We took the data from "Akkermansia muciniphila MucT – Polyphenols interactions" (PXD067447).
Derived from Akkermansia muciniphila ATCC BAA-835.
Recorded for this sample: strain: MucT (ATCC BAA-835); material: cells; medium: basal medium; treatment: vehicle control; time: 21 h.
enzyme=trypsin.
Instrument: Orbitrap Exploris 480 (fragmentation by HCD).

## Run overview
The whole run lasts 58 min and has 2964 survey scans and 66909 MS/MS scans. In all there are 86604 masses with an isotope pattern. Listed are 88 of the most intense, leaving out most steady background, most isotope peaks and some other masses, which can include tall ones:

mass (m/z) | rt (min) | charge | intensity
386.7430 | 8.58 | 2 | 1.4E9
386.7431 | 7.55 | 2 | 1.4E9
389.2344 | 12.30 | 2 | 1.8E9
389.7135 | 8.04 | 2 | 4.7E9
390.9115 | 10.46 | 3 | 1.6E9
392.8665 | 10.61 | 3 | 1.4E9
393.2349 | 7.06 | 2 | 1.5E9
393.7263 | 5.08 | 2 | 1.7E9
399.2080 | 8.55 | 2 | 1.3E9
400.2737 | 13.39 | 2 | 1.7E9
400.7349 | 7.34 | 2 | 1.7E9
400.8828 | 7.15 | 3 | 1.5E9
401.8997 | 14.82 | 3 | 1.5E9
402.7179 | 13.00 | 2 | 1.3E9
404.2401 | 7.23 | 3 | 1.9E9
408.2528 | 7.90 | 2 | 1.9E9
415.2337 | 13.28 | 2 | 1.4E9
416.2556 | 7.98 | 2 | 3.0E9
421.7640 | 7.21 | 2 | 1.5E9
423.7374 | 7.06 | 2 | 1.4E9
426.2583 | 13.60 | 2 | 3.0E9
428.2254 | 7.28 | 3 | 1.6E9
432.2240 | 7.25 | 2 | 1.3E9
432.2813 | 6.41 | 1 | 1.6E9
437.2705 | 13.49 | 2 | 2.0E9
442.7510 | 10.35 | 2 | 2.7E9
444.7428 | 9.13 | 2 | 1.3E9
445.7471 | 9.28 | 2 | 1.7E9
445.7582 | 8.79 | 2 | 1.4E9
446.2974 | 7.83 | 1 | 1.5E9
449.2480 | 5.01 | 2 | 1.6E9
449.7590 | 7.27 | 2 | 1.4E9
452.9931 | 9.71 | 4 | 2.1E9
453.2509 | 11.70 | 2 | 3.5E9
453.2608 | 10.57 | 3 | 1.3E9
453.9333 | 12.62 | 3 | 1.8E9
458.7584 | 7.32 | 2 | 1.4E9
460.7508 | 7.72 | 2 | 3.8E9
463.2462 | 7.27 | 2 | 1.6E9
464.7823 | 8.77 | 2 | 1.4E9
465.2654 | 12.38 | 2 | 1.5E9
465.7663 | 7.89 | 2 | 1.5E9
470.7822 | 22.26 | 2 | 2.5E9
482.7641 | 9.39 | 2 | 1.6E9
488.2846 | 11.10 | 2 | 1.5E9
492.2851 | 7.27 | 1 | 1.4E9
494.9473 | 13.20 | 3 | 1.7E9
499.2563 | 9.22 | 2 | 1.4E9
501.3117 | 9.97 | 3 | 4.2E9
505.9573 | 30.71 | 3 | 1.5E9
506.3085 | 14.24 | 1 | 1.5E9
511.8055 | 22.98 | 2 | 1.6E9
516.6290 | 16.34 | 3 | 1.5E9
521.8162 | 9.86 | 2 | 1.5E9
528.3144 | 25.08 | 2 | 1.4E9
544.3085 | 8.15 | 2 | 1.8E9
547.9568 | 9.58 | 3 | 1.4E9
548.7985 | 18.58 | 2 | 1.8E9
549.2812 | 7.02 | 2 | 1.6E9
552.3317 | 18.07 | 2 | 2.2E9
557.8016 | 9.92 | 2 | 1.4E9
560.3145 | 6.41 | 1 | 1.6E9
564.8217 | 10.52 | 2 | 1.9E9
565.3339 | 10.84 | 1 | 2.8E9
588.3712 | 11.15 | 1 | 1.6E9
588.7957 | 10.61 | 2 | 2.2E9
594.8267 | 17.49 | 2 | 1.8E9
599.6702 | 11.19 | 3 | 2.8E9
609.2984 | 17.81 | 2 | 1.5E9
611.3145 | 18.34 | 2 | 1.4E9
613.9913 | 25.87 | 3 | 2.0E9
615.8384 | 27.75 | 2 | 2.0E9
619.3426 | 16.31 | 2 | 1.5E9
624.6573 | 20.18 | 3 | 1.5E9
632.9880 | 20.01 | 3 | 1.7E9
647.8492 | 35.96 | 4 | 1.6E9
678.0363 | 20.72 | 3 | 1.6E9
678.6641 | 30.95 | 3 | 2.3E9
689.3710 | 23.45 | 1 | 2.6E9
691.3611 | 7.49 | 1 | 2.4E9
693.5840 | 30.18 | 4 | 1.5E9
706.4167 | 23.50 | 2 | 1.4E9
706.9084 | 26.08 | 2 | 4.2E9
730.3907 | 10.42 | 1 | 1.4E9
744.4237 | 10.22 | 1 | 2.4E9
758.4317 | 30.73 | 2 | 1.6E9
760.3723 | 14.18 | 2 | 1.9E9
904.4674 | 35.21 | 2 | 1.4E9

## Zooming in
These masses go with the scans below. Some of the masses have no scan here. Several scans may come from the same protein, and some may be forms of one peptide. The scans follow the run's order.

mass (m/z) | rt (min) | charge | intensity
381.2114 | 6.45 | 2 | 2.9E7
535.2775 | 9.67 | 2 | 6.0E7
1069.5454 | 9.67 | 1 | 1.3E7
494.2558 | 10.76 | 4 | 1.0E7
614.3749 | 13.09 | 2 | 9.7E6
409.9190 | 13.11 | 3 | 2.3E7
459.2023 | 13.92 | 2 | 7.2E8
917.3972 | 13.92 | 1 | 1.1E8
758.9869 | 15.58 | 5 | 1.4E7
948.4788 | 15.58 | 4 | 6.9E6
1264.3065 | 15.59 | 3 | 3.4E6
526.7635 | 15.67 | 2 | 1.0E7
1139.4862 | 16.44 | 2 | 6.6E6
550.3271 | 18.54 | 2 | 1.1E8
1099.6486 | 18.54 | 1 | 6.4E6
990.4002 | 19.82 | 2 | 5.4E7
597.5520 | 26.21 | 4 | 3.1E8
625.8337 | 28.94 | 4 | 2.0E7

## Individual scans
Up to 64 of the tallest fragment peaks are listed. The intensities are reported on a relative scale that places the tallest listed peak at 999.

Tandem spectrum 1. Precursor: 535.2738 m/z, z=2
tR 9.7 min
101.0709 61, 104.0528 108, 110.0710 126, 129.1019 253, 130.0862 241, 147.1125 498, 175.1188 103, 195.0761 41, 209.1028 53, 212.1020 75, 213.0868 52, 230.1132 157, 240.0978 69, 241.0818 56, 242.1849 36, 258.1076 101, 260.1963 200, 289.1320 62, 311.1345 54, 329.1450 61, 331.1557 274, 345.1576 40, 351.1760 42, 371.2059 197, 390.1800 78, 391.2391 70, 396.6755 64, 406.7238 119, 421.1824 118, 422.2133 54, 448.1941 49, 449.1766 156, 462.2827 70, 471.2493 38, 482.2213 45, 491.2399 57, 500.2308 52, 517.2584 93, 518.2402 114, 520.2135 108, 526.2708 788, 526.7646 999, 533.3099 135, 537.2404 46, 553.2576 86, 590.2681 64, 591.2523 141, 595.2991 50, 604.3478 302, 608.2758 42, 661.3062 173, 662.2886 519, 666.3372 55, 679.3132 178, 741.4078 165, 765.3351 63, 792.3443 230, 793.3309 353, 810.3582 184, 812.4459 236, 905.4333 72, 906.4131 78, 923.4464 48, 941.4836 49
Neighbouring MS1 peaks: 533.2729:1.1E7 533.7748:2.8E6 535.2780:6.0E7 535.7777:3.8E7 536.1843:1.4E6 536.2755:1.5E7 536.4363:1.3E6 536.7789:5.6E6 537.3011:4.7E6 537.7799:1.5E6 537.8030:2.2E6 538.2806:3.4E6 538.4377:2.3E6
Ranked matches:
* QEAHAAAMIK: 0.90
Protein: EF-hand domain-containing protein (CXT95_04280, A0AAX0WLT7)
Marked peaks: [(147.1125, "y1"), (260.1963, "y2"), (391.2391, "y3"), (533.3099, "y5"), (604.3478, "y6"), (741.4078, "y7"), (371.2059, "y7(2+)"), (812.4459, "y8"), (406.7238, "y8(2+)"), (941.4836, "y9"), (471.2493, "y9(2+)"), (258.1076, "b2"), (329.1450, "b3"), (537.2404, "b5"), (608.2758, "b6"), (679.3132, "b7"), (810.3582, "b8"), (923.4464, "b9"), (129.1019, "y1-H2O"), (130.0862, "y1-NH3"), (242.1849, "y2-H2O"), (240.0978, "b2-H2O"), (241.0818, "b2-NH3"), (311.1345, "b3-H2O"), (448.1941, "b4-H2O"), (449.1766, "b4-NH3"), (520.2135, "b5-NH3"), (590.2681, "b6-H2O"), (591.2523, "b6-NH3"), (661.3062, "b7-H2O"), (662.2886, "b7-NH3"), (331.1557, "b7-H2O(2+)"), (792.3443, "b8-H2O"), (793.3309, "b8-NH3"), (396.6755, "b8-H2O(2+)"), (905.4333, "b9-H2O"), (906.4131, "b9-NH3"), (101.0709, "a1"), (230.1132, "a2"), (526.2708, "p-H2O(2+)"), (526.7646, "p-NH3(2+)"), (209.1028, "internal AH"), (345.1576, "internal AAAM"), (351.1760, "internal AHAA"), (104.0528, "immonium M"), (110.0710, "immonium H")]

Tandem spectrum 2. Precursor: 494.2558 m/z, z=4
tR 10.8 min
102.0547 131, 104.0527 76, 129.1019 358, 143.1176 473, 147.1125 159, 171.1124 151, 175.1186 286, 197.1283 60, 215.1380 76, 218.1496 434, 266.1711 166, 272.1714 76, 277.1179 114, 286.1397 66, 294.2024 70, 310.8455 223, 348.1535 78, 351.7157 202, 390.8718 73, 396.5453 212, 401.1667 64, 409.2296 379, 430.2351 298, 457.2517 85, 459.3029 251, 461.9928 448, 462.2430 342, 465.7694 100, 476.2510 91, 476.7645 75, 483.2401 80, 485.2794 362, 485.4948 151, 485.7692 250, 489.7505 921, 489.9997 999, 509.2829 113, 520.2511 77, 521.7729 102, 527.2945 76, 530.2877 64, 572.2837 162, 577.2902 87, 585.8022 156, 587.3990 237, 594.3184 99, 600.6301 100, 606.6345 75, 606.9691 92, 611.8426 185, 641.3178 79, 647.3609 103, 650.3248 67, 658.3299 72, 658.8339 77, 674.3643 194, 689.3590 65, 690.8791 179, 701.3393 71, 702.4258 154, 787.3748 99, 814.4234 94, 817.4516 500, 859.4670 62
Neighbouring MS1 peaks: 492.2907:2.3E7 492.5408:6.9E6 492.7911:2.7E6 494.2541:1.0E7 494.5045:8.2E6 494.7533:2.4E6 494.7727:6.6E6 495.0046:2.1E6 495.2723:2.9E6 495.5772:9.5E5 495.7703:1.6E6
Ranked matches:
* ELRQMEQENRESLRR: 0.99
Protein: Uncharacterized protein (Amuc_1394, B2UKU5)
Marked peaks: [(175.1186, "y1"), (266.1711, "y4(2+)"), (465.7694, "y7(2+)"), (310.8455, "y7(3+)"), (530.2877, "y8(2+)"), (594.3184, "y9(2+)"), (396.5453, "y9(3+)"), (658.8339, "y10(2+)"), (483.2401, "y11(3+)"), (461.9928, "y14(4+)"), (527.2945, "b4"), (658.3299, "b5"), (787.3748, "b6"), (600.6301, "b14(3+)"), (457.2517, "y7-NH3(2+)"), (521.7729, "y8-NH3(2+)"), (585.8022, "y9-NH3(2+)"), (650.3248, "y10-NH3(2+)"), (509.2829, "b4-H2O"), (102.0547, "a1"), (215.1380, "a2"), (489.7505, "p-H2O(4+)"), (489.9997, "p-NH3(4+)"), (104.0527, "immonium M"), (462.2430, "y14(4+)+i")]

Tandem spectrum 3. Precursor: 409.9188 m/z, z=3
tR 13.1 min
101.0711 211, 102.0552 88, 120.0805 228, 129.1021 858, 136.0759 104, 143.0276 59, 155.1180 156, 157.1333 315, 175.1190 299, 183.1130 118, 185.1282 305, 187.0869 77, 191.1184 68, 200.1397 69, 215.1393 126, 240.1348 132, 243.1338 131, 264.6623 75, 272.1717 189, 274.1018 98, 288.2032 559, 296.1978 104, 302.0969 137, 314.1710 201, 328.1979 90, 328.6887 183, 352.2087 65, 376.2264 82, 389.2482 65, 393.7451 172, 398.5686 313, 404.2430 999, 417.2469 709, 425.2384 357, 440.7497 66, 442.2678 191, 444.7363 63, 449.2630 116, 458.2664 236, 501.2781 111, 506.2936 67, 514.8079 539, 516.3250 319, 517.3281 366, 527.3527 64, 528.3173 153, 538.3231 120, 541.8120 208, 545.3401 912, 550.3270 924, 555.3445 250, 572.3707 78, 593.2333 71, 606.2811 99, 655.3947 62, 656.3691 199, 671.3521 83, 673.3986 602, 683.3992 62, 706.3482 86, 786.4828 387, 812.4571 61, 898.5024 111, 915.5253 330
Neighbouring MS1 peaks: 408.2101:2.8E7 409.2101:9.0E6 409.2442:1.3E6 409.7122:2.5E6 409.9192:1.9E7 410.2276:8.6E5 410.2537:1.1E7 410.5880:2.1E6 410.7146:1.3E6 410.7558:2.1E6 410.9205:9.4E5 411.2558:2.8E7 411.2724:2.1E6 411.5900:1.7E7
Ranked matches:
* KALEIQKELR: 0.99
Protein: Uncharacterized protein (Amuc_1394, B2UKU5)
Marked peaks: [(175.1190, "y1"), (288.2032, "y2"), (417.2469, "y3"), (545.3401, "y4"), (673.3986, "y5"), (786.4828, "y6"), (393.7451, "y6(2+)"), (915.5253, "y7"), (458.2664, "y7(2+)"), (514.8079, "y8(2+)"), (550.3270, "y9(2+)"), (200.1397, "b2"), (442.2678, "b4"), (555.3445, "b5"), (528.3173, "y4-NH3"), (264.6623, "y4-NH3(2+)"), (655.3947, "y5-H2O"), (656.3691, "y5-NH3"), (328.1979, "y5-H2O(2+)"), (328.6887, "y5-NH3(2+)"), (898.5024, "y7-NH3"), (449.2630, "y7-H2O(2+)"), (506.2936, "y8-NH3(2+)"), (541.8120, "y9-NH3(2+)"), (183.1130, "b2-NH3"), (296.1978, "b3-NH3"), (425.2384, "b4-NH3"), (538.3231, "b5-NH3"), (527.3527, "a5"), (404.2430, "p-NH3(3+)"), (157.1333, "internal AL-CO"), (185.1282, "internal AL"), (215.1393, "internal LE-CO"), (243.1338, "internal LE"), (314.1710, "internal ALE"), (101.0711, "immonium Q"), (102.0552, "immonium E")]

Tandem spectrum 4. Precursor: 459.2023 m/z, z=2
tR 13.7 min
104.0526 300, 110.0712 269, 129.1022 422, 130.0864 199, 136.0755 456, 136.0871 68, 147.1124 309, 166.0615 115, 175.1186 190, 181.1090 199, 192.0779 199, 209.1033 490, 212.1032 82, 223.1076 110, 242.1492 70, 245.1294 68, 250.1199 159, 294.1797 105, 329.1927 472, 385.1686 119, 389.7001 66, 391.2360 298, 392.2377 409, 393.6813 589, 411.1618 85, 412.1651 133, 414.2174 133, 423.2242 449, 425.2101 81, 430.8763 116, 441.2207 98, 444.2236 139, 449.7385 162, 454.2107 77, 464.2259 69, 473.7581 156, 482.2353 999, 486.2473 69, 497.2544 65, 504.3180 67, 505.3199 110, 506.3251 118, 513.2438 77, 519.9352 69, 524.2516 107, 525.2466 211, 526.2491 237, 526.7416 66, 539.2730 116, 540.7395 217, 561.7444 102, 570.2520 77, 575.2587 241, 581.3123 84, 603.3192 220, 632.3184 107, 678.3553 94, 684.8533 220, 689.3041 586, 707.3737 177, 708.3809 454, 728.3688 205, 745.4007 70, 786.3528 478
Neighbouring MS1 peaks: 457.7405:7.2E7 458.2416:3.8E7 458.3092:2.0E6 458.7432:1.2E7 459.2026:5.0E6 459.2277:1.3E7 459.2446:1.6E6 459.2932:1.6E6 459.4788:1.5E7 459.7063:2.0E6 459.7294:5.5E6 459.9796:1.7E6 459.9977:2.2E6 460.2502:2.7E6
Ranked matches:
* MPNMDGPR: 0.99
Protein: EF-hand domain-containing protein (CXT95_04280, A0AAX0WLT7)
Marked peaks: [(175.1186, "y1"), (329.1927, "y3"), (444.2236, "y4"), (575.2587, "y5"), (689.3041, "y6"), (786.3528, "y7"), (393.6813, "y7(2+)"), (385.1686, "y7-NH3(2+)"), (104.0526, "immonium M")]

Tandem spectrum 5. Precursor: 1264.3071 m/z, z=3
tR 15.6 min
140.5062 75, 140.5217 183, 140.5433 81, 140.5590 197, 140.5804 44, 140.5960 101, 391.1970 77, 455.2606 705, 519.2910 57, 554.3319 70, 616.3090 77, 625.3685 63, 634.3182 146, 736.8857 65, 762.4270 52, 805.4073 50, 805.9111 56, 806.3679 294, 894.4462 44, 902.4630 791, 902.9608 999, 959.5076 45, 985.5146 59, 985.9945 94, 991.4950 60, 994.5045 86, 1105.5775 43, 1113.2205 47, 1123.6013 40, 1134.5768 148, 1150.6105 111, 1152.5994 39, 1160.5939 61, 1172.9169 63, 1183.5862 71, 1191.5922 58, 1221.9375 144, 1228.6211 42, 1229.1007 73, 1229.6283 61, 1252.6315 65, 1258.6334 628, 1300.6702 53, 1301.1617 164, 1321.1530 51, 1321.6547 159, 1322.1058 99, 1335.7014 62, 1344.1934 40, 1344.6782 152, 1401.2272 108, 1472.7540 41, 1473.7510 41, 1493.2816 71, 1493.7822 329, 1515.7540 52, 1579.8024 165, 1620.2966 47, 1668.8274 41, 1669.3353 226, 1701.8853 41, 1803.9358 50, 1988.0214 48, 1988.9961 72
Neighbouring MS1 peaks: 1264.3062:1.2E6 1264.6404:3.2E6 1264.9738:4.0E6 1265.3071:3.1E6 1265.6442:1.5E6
Ranked matches:
* KFDKDGDGKLSPEELQSIPPHHGQPGPHHAVPGGPK: 0.90
Protein: EF-hand domain-containing protein (CXT95_04280, A0AAX0WLT7)
Marked peaks: [(455.2606, "y5"), (554.3319, "y6"), (625.3685, "y7"), (762.4270, "y8"), (1150.6105, "y12"), (1335.7014, "y14"), (1472.7540, "y15"), (736.8857, "y15(2+)"), (805.4073, "y16(2+)"), (1803.9358, "y18"), (902.4630, "y18(2+)"), (1300.6702, "y25(2+)"), (1344.1934, "y26(2+)"), (1493.2816, "y29(2+)"), (391.1970, "b3"), (519.2910, "b4"), (634.3182, "b5"), (806.3679, "b7"), (991.4950, "b9"), (1191.5922, "b11"), (894.4462, "b16(2+)"), (1988.0214, "b18"), (994.5045, "b18(2+)"), (1228.6211, "b22(2+)"), (1321.1530, "b24(2+)"), (1668.8274, "b31(2+)"), (616.3090, "b5-H2O"), (985.5146, "b18-H2O(2+)"), (985.9945, "b18-NH3(2+)"), (1258.6334, "p-NH3(3+)"), (805.9111, "y16(2+)+i"), (902.9608, "y18(2+)+i"), (1473.7510, "y15+i")]

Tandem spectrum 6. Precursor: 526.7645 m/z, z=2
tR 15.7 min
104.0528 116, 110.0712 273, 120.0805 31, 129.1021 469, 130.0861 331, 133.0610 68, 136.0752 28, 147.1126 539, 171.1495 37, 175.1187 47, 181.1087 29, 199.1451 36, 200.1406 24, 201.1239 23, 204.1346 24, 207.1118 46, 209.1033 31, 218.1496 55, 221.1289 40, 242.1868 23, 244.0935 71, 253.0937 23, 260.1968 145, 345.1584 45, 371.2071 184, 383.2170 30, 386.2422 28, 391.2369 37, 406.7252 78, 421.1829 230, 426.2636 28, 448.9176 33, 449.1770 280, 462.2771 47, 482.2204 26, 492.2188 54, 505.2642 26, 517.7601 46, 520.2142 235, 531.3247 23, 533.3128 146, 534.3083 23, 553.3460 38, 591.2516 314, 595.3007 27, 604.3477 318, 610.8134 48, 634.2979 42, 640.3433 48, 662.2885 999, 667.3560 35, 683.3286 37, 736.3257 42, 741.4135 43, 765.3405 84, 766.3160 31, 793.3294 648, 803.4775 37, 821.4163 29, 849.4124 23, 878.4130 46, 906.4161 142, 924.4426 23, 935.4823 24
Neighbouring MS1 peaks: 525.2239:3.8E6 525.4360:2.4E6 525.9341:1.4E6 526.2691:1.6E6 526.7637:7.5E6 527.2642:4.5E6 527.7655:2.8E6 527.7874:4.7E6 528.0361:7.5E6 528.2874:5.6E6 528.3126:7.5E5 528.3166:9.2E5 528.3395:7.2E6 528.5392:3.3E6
Relative to scan 1, this peptide measures about 17.02 Da lighter. Recurring here: scan 1's y1, y2, y3, y5, y6, y7, y7(2+) and y8(2+). Moved by the same mass: scan 1's b5 to 520.2142, b6 to 591.2516, b7 to 662.2885, b8 to 793.3294, b9 to 906.4161.
Ranked matches:
* [Gln->pyro-Glu]-QEAHAAAMIK: 0.99
Protein: EF-hand domain-containing protein (CXT95_04280, A0AAX0WLT7)
Marked peaks: [(147.1126, "y1"), (260.1968, "y2"), (391.2369, "y3"), (462.2771, "y4"), (533.3128, "y5"), (604.3477, "y6"), (741.4135, "y7"), (371.2071, "y7(2+)"), (406.7252, "y8(2+)"), (449.1770, "b4"), (520.2142, "b5"), (591.2516, "b6"), (662.2885, "b7"), (793.3294, "b8"), (906.4161, "b9"), (129.1021, "y1-H2O"), (130.0861, "y1-NH3"), (242.1868, "y2-H2O"), (421.1829, "a4"), (492.2188, "a5"), (634.2979, "a7"), (878.4130, "a9"), (517.7601, "p-H2O(2+)"), (181.1087, "internal AH-CO"), (209.1033, "internal AH"), (345.1584, "internal AAAM"), (104.0528, "immonium M"), (110.0712, "immonium H")]

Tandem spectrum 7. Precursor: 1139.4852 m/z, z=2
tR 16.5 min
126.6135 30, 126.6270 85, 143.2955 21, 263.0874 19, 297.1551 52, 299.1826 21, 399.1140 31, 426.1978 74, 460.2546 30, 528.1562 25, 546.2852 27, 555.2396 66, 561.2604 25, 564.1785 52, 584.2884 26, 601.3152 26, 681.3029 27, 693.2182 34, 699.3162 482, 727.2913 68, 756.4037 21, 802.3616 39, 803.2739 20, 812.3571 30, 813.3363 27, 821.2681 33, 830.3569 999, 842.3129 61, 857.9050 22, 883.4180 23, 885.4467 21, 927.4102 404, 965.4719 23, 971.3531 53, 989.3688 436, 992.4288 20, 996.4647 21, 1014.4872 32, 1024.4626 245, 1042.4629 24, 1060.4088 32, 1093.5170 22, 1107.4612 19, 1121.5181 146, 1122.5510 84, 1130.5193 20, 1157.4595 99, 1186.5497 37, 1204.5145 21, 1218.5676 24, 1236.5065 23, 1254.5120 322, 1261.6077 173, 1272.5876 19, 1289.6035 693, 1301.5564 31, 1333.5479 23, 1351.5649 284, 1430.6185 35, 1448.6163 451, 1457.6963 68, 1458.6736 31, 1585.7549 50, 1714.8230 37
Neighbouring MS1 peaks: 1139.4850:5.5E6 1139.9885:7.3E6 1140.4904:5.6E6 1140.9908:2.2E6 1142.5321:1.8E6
Ranked matches:
* AARGNNDMPPPPAPAQEEGDDE: 0.99
Protein: EF-hand domain-containing protein (CXT95_04280, A0AAX0WLT7)
Marked peaks: [(263.0874, "y2"), (564.1785, "y5"), (693.2182, "y6"), (989.3688, "y9"), (1060.4088, "y10"), (1157.4595, "y11"), (1254.5120, "y12"), (1351.5649, "y13"), (1448.6163, "y14"), (299.1826, "b3"), (584.2884, "b6"), (699.3162, "b7"), (830.3569, "b8"), (927.4102, "b9"), (1024.4626, "b10"), (1121.5181, "b11"), (561.2604, "b11(2+)"), (1218.5676, "b12"), (1289.6035, "b13"), (1457.6963, "b15"), (1585.7549, "b16"), (857.9050, "b17(2+)"), (803.2739, "y7-H2O"), (971.3531, "y9-H2O"), (1236.5065, "y12-H2O"), (1333.5479, "y13-H2O"), (1430.6185, "y14-H2O"), (681.3029, "b7-H2O"), (813.3363, "b8-NH3"), (1272.5876, "b13-NH3"), (802.3616, "a8"), (996.4647, "a10"), (1093.5170, "a11"), (1261.6077, "a13"), (297.1551, "internal PAQ"), (426.1978, "internal PAQE"), (460.2546, "internal PPPPA"), (555.2396, "internal PAQEE")]

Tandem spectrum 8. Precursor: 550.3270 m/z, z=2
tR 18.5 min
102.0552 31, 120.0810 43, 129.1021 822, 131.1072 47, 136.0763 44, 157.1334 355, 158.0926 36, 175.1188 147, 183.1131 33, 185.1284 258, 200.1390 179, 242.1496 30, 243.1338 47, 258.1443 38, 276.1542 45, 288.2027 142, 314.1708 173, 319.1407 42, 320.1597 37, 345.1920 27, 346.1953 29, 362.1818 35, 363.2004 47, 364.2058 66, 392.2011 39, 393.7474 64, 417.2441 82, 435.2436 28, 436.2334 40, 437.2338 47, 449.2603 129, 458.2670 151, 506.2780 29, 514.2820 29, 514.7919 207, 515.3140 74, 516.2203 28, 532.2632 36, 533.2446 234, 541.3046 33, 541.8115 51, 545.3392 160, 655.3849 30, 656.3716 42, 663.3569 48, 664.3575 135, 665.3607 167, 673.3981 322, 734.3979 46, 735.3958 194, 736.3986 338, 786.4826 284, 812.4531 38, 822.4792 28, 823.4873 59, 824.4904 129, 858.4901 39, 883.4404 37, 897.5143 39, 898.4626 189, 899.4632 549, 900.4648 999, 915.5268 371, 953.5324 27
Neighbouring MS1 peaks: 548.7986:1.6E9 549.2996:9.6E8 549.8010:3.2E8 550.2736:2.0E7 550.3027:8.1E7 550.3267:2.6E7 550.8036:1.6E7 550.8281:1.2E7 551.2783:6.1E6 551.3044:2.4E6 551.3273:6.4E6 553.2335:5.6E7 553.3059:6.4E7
Compared with scan 3, this peptide measures about 128.10 Da lighter. Recurring here: scan 3's y2, y3, y4, y5, y6, y6(2+), y7 and y7(2+). Moved by the same mass: scan 3's b4 to 314.1708 (b3 here).
Ranked matches:
* ALEIQKELR: 0.99
Protein: Uncharacterized protein (Amuc_1394, B2UKU5)
Marked peaks: [(175.1188, "y1"), (288.2027, "y2"), (417.2441, "y3"), (545.3392, "y4"), (673.3981, "y5"), (786.4826, "y6"), (393.7474, "y6(2+)"), (915.5268, "y7"), (458.2670, "y7(2+)"), (185.1284, "b2"), (314.1708, "b3"), (812.4531, "b7"), (158.0926, "y1-NH3"), (655.3849, "y5-H2O"), (656.3716, "y5-NH3"), (897.5143, "y7-H2O"), (449.2603, "y7-H2O(2+)"), (157.1334, "a2"), (541.8115, "p-NH3(2+)"), (102.0552, "immonium E")]
Likely co-fragmented peptide: AKYAINGFGR [z=2] - b2 200.1390, b3 363.2004, y4 436.2334, y6 663.3569, y7 734.3979

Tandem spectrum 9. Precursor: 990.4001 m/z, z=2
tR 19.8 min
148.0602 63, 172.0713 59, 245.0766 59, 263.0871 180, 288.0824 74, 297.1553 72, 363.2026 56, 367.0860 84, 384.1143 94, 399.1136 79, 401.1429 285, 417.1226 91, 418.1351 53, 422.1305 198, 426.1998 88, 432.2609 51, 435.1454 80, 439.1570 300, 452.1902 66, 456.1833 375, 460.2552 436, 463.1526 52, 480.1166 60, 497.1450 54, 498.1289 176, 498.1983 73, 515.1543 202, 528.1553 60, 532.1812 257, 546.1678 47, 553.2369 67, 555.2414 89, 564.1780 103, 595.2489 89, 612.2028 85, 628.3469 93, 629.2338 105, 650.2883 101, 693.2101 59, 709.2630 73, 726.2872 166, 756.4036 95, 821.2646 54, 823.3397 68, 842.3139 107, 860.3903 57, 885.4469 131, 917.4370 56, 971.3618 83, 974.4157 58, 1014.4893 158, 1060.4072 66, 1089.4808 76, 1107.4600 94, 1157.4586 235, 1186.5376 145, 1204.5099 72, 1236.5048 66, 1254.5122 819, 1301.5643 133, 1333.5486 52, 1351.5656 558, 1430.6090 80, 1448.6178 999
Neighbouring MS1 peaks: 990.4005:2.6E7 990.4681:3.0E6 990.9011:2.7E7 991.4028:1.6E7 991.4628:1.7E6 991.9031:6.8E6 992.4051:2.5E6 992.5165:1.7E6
Against scan 7, this peptide measures about 298.17 Da lighter. Shared peaks include scan 7's y2, y5, y10, y11, y12, y13 and y14. Shifted by that mass: scan 7's b7 to 401.1429 (b4 here), b8 to 532.1812 (b5 here), b9 to 629.2338 (b6 here), b10 to 726.2872 (b7 here), b11 to 823.3397 (b8 here).
Ranked matches:
* GNNDMPPPPAPAQEEGDDE: 0.98
Protein: EF-hand domain-containing protein (CXT95_04280, A0AAX0WLT7)
Marked peaks: [(148.0602, "y1"), (263.0871, "y2"), (564.1780, "y5"), (1060.4072, "y10"), (1157.4586, "y11"), (1254.5122, "y12"), (1351.5656, "y13"), (1448.6178, "y14"), (172.0713, "b2"), (401.1429, "b4"), (532.1812, "b5"), (629.2338, "b6"), (726.2872, "b7"), (823.3397, "b8"), (245.0766, "y2-H2O"), (417.1226, "y4-H2O"), (546.1678, "y5-H2O"), (971.3618, "y9-H2O"), (1236.5048, "y12-H2O"), (1333.5486, "y13-H2O"), (1430.6090, "y14-H2O"), (384.1143, "b4-NH3"), (515.1543, "b5-NH3"), (612.2028, "b6-NH3"), (709.2630, "b7-NH3"), (288.0824, "internal GDD"), (297.1553, "internal PAQ"), (363.2026, "internal PPPA"), (426.1998, "internal PAQE"), (460.2552, "internal PPPPA"), (555.2414, "internal PAQEE")]

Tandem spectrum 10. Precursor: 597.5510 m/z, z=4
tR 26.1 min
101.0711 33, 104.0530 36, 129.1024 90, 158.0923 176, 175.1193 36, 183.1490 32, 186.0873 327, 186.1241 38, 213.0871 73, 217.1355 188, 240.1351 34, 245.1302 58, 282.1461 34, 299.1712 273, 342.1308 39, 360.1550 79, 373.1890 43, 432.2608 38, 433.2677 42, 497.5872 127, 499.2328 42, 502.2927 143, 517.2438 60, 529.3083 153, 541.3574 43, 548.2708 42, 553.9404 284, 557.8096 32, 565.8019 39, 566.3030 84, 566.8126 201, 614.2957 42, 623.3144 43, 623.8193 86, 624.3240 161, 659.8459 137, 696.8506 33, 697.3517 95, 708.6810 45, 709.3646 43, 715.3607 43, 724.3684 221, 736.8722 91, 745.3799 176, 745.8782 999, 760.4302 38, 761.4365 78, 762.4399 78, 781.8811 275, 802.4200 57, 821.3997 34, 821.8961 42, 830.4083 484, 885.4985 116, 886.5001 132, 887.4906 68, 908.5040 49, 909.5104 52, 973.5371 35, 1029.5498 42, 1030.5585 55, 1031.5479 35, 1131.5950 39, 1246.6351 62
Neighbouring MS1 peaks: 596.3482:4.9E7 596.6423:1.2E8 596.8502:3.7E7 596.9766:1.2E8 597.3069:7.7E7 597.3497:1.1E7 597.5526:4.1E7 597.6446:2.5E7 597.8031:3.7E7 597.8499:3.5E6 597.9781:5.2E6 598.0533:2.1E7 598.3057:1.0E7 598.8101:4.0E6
Ranked matches: no confident match

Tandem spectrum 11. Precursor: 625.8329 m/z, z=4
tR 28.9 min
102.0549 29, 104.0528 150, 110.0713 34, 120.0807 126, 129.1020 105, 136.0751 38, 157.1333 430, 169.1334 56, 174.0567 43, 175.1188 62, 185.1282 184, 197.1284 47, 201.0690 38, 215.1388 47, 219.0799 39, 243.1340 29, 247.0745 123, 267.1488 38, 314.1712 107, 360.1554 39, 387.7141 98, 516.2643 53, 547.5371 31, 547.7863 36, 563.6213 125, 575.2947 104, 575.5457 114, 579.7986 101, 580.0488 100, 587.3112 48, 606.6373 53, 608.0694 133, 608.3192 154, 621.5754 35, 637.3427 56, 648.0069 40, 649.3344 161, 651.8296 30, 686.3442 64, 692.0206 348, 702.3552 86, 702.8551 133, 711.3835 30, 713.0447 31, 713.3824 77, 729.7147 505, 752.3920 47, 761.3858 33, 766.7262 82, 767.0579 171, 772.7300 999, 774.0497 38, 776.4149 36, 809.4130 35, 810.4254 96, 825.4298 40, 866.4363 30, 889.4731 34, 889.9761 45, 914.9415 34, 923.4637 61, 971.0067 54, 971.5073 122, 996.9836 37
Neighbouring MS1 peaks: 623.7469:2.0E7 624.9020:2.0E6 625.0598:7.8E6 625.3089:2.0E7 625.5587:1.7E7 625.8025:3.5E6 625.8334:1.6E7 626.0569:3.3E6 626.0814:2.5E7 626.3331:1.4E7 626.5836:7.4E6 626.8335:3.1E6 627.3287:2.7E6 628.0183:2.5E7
Relative to scan 8, this peptide measures about 1400.66 Da heavier. Recurring here: that scan's b2, b3 and y1.
Ranked matches:
* ALEIQKELRQMEQENRESLR: 0.90
Protein: Uncharacterized protein (Amuc_1394, B2UKU5)
Marked peaks: [(175.1188, "y1"), (387.7141, "y6(2+)"), (516.2643, "y8(2+)"), (563.6213, "y13(3+)"), (606.6373, "y14(3+)"), (649.3344, "y15(3+)"), (692.0206, "y16(3+)"), (729.7147, "y17(3+)"), (547.5371, "y17(4+)"), (772.7300, "y18(3+)"), (579.7986, "y18(4+)"), (810.4254, "y19(3+)"), (608.0694, "y19(4+)"), (185.1282, "b2"), (314.1712, "b3"), (157.1333, "a2"), (621.5754, "p-NH3(4+)"), (215.1388, "internal LE-CO"), (243.1340, "internal LE"), (102.0549, "immonium E"), (104.0528, "immonium M"), (547.7863, "y17(4+)+i"), (580.0488, "y18(4+)+i"), (608.3192, "y19(4+)+i")]

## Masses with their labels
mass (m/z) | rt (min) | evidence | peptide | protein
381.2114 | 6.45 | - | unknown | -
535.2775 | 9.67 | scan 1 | QEAHAAAMIK | EF-hand domain-containing protein (A0AAX0WLT7)
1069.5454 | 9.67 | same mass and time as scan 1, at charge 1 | QEAHAAAMIK | EF-hand domain-containing protein (A0AAX0WLT7)
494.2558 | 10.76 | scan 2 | ELRQMEQENRESLRR | Uncharacterized protein (B2UKU5)
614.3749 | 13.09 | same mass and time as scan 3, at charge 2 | KALEIQKELR | Uncharacterized protein (B2UKU5)
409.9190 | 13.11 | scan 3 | KALEIQKELR | Uncharacterized protein (B2UKU5)
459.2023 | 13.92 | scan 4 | MPNMDGPR | EF-hand domain-containing protein (A0AAX0WLT7)
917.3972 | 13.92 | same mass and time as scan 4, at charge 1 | MPNMDGPR | EF-hand domain-containing protein (A0AAX0WLT7)
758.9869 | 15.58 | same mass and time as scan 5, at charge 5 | KFDKDGDGKLSPEELQSIPPHHGQPGPHHAVPGGPK | EF-hand domain-containing protein (A0AAX0WLT7)
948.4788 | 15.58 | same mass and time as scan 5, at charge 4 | KFDKDGDGKLSPEELQSIPPHHGQPGPHHAVPGGPK | EF-hand domain-containing protein (A0AAX0WLT7)
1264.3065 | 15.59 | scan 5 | KFDKDGDGKLSPEELQSIPPHHGQPGPHHAVPGGPK | EF-hand domain-containing protein (A0AAX0WLT7)
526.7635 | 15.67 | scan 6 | [Gln->pyro-Glu]-QEAHAAAMIK | EF-hand domain-containing protein (A0AAX0WLT7)
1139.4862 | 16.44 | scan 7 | AARGNNDMPPPPAPAQEEGDDE | EF-hand domain-containing protein (A0AAX0WLT7)
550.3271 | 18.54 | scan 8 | ALEIQKELR | Uncharacterized protein (B2UKU5)
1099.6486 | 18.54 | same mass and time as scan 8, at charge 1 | ALEIQKELR | Uncharacterized protein (B2UKU5)
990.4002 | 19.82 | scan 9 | GNNDMPPPPAPAQEEGDDE | EF-hand domain-containing protein (A0AAX0WLT7)
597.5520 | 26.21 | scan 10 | unknown | -
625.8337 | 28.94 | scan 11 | ALEIQKELRQMEQENRESLR | Uncharacterized protein (B2UKU5)

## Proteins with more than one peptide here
- Scans 1, 4, 5, 6, 7 and 9: 5 peptides of EF-hand domain-containing protein (CXT95_04280, A0AAX0WLT7). These scans cover residues 199-244, 248-255 and 352-373 of its 373 residues.
- Scans 2, 3, 8 and 11: 4 peptides of Uncharacterized protein (Amuc_1394, B2UKU5). These scans cover residues 112-133 of its 151 residues.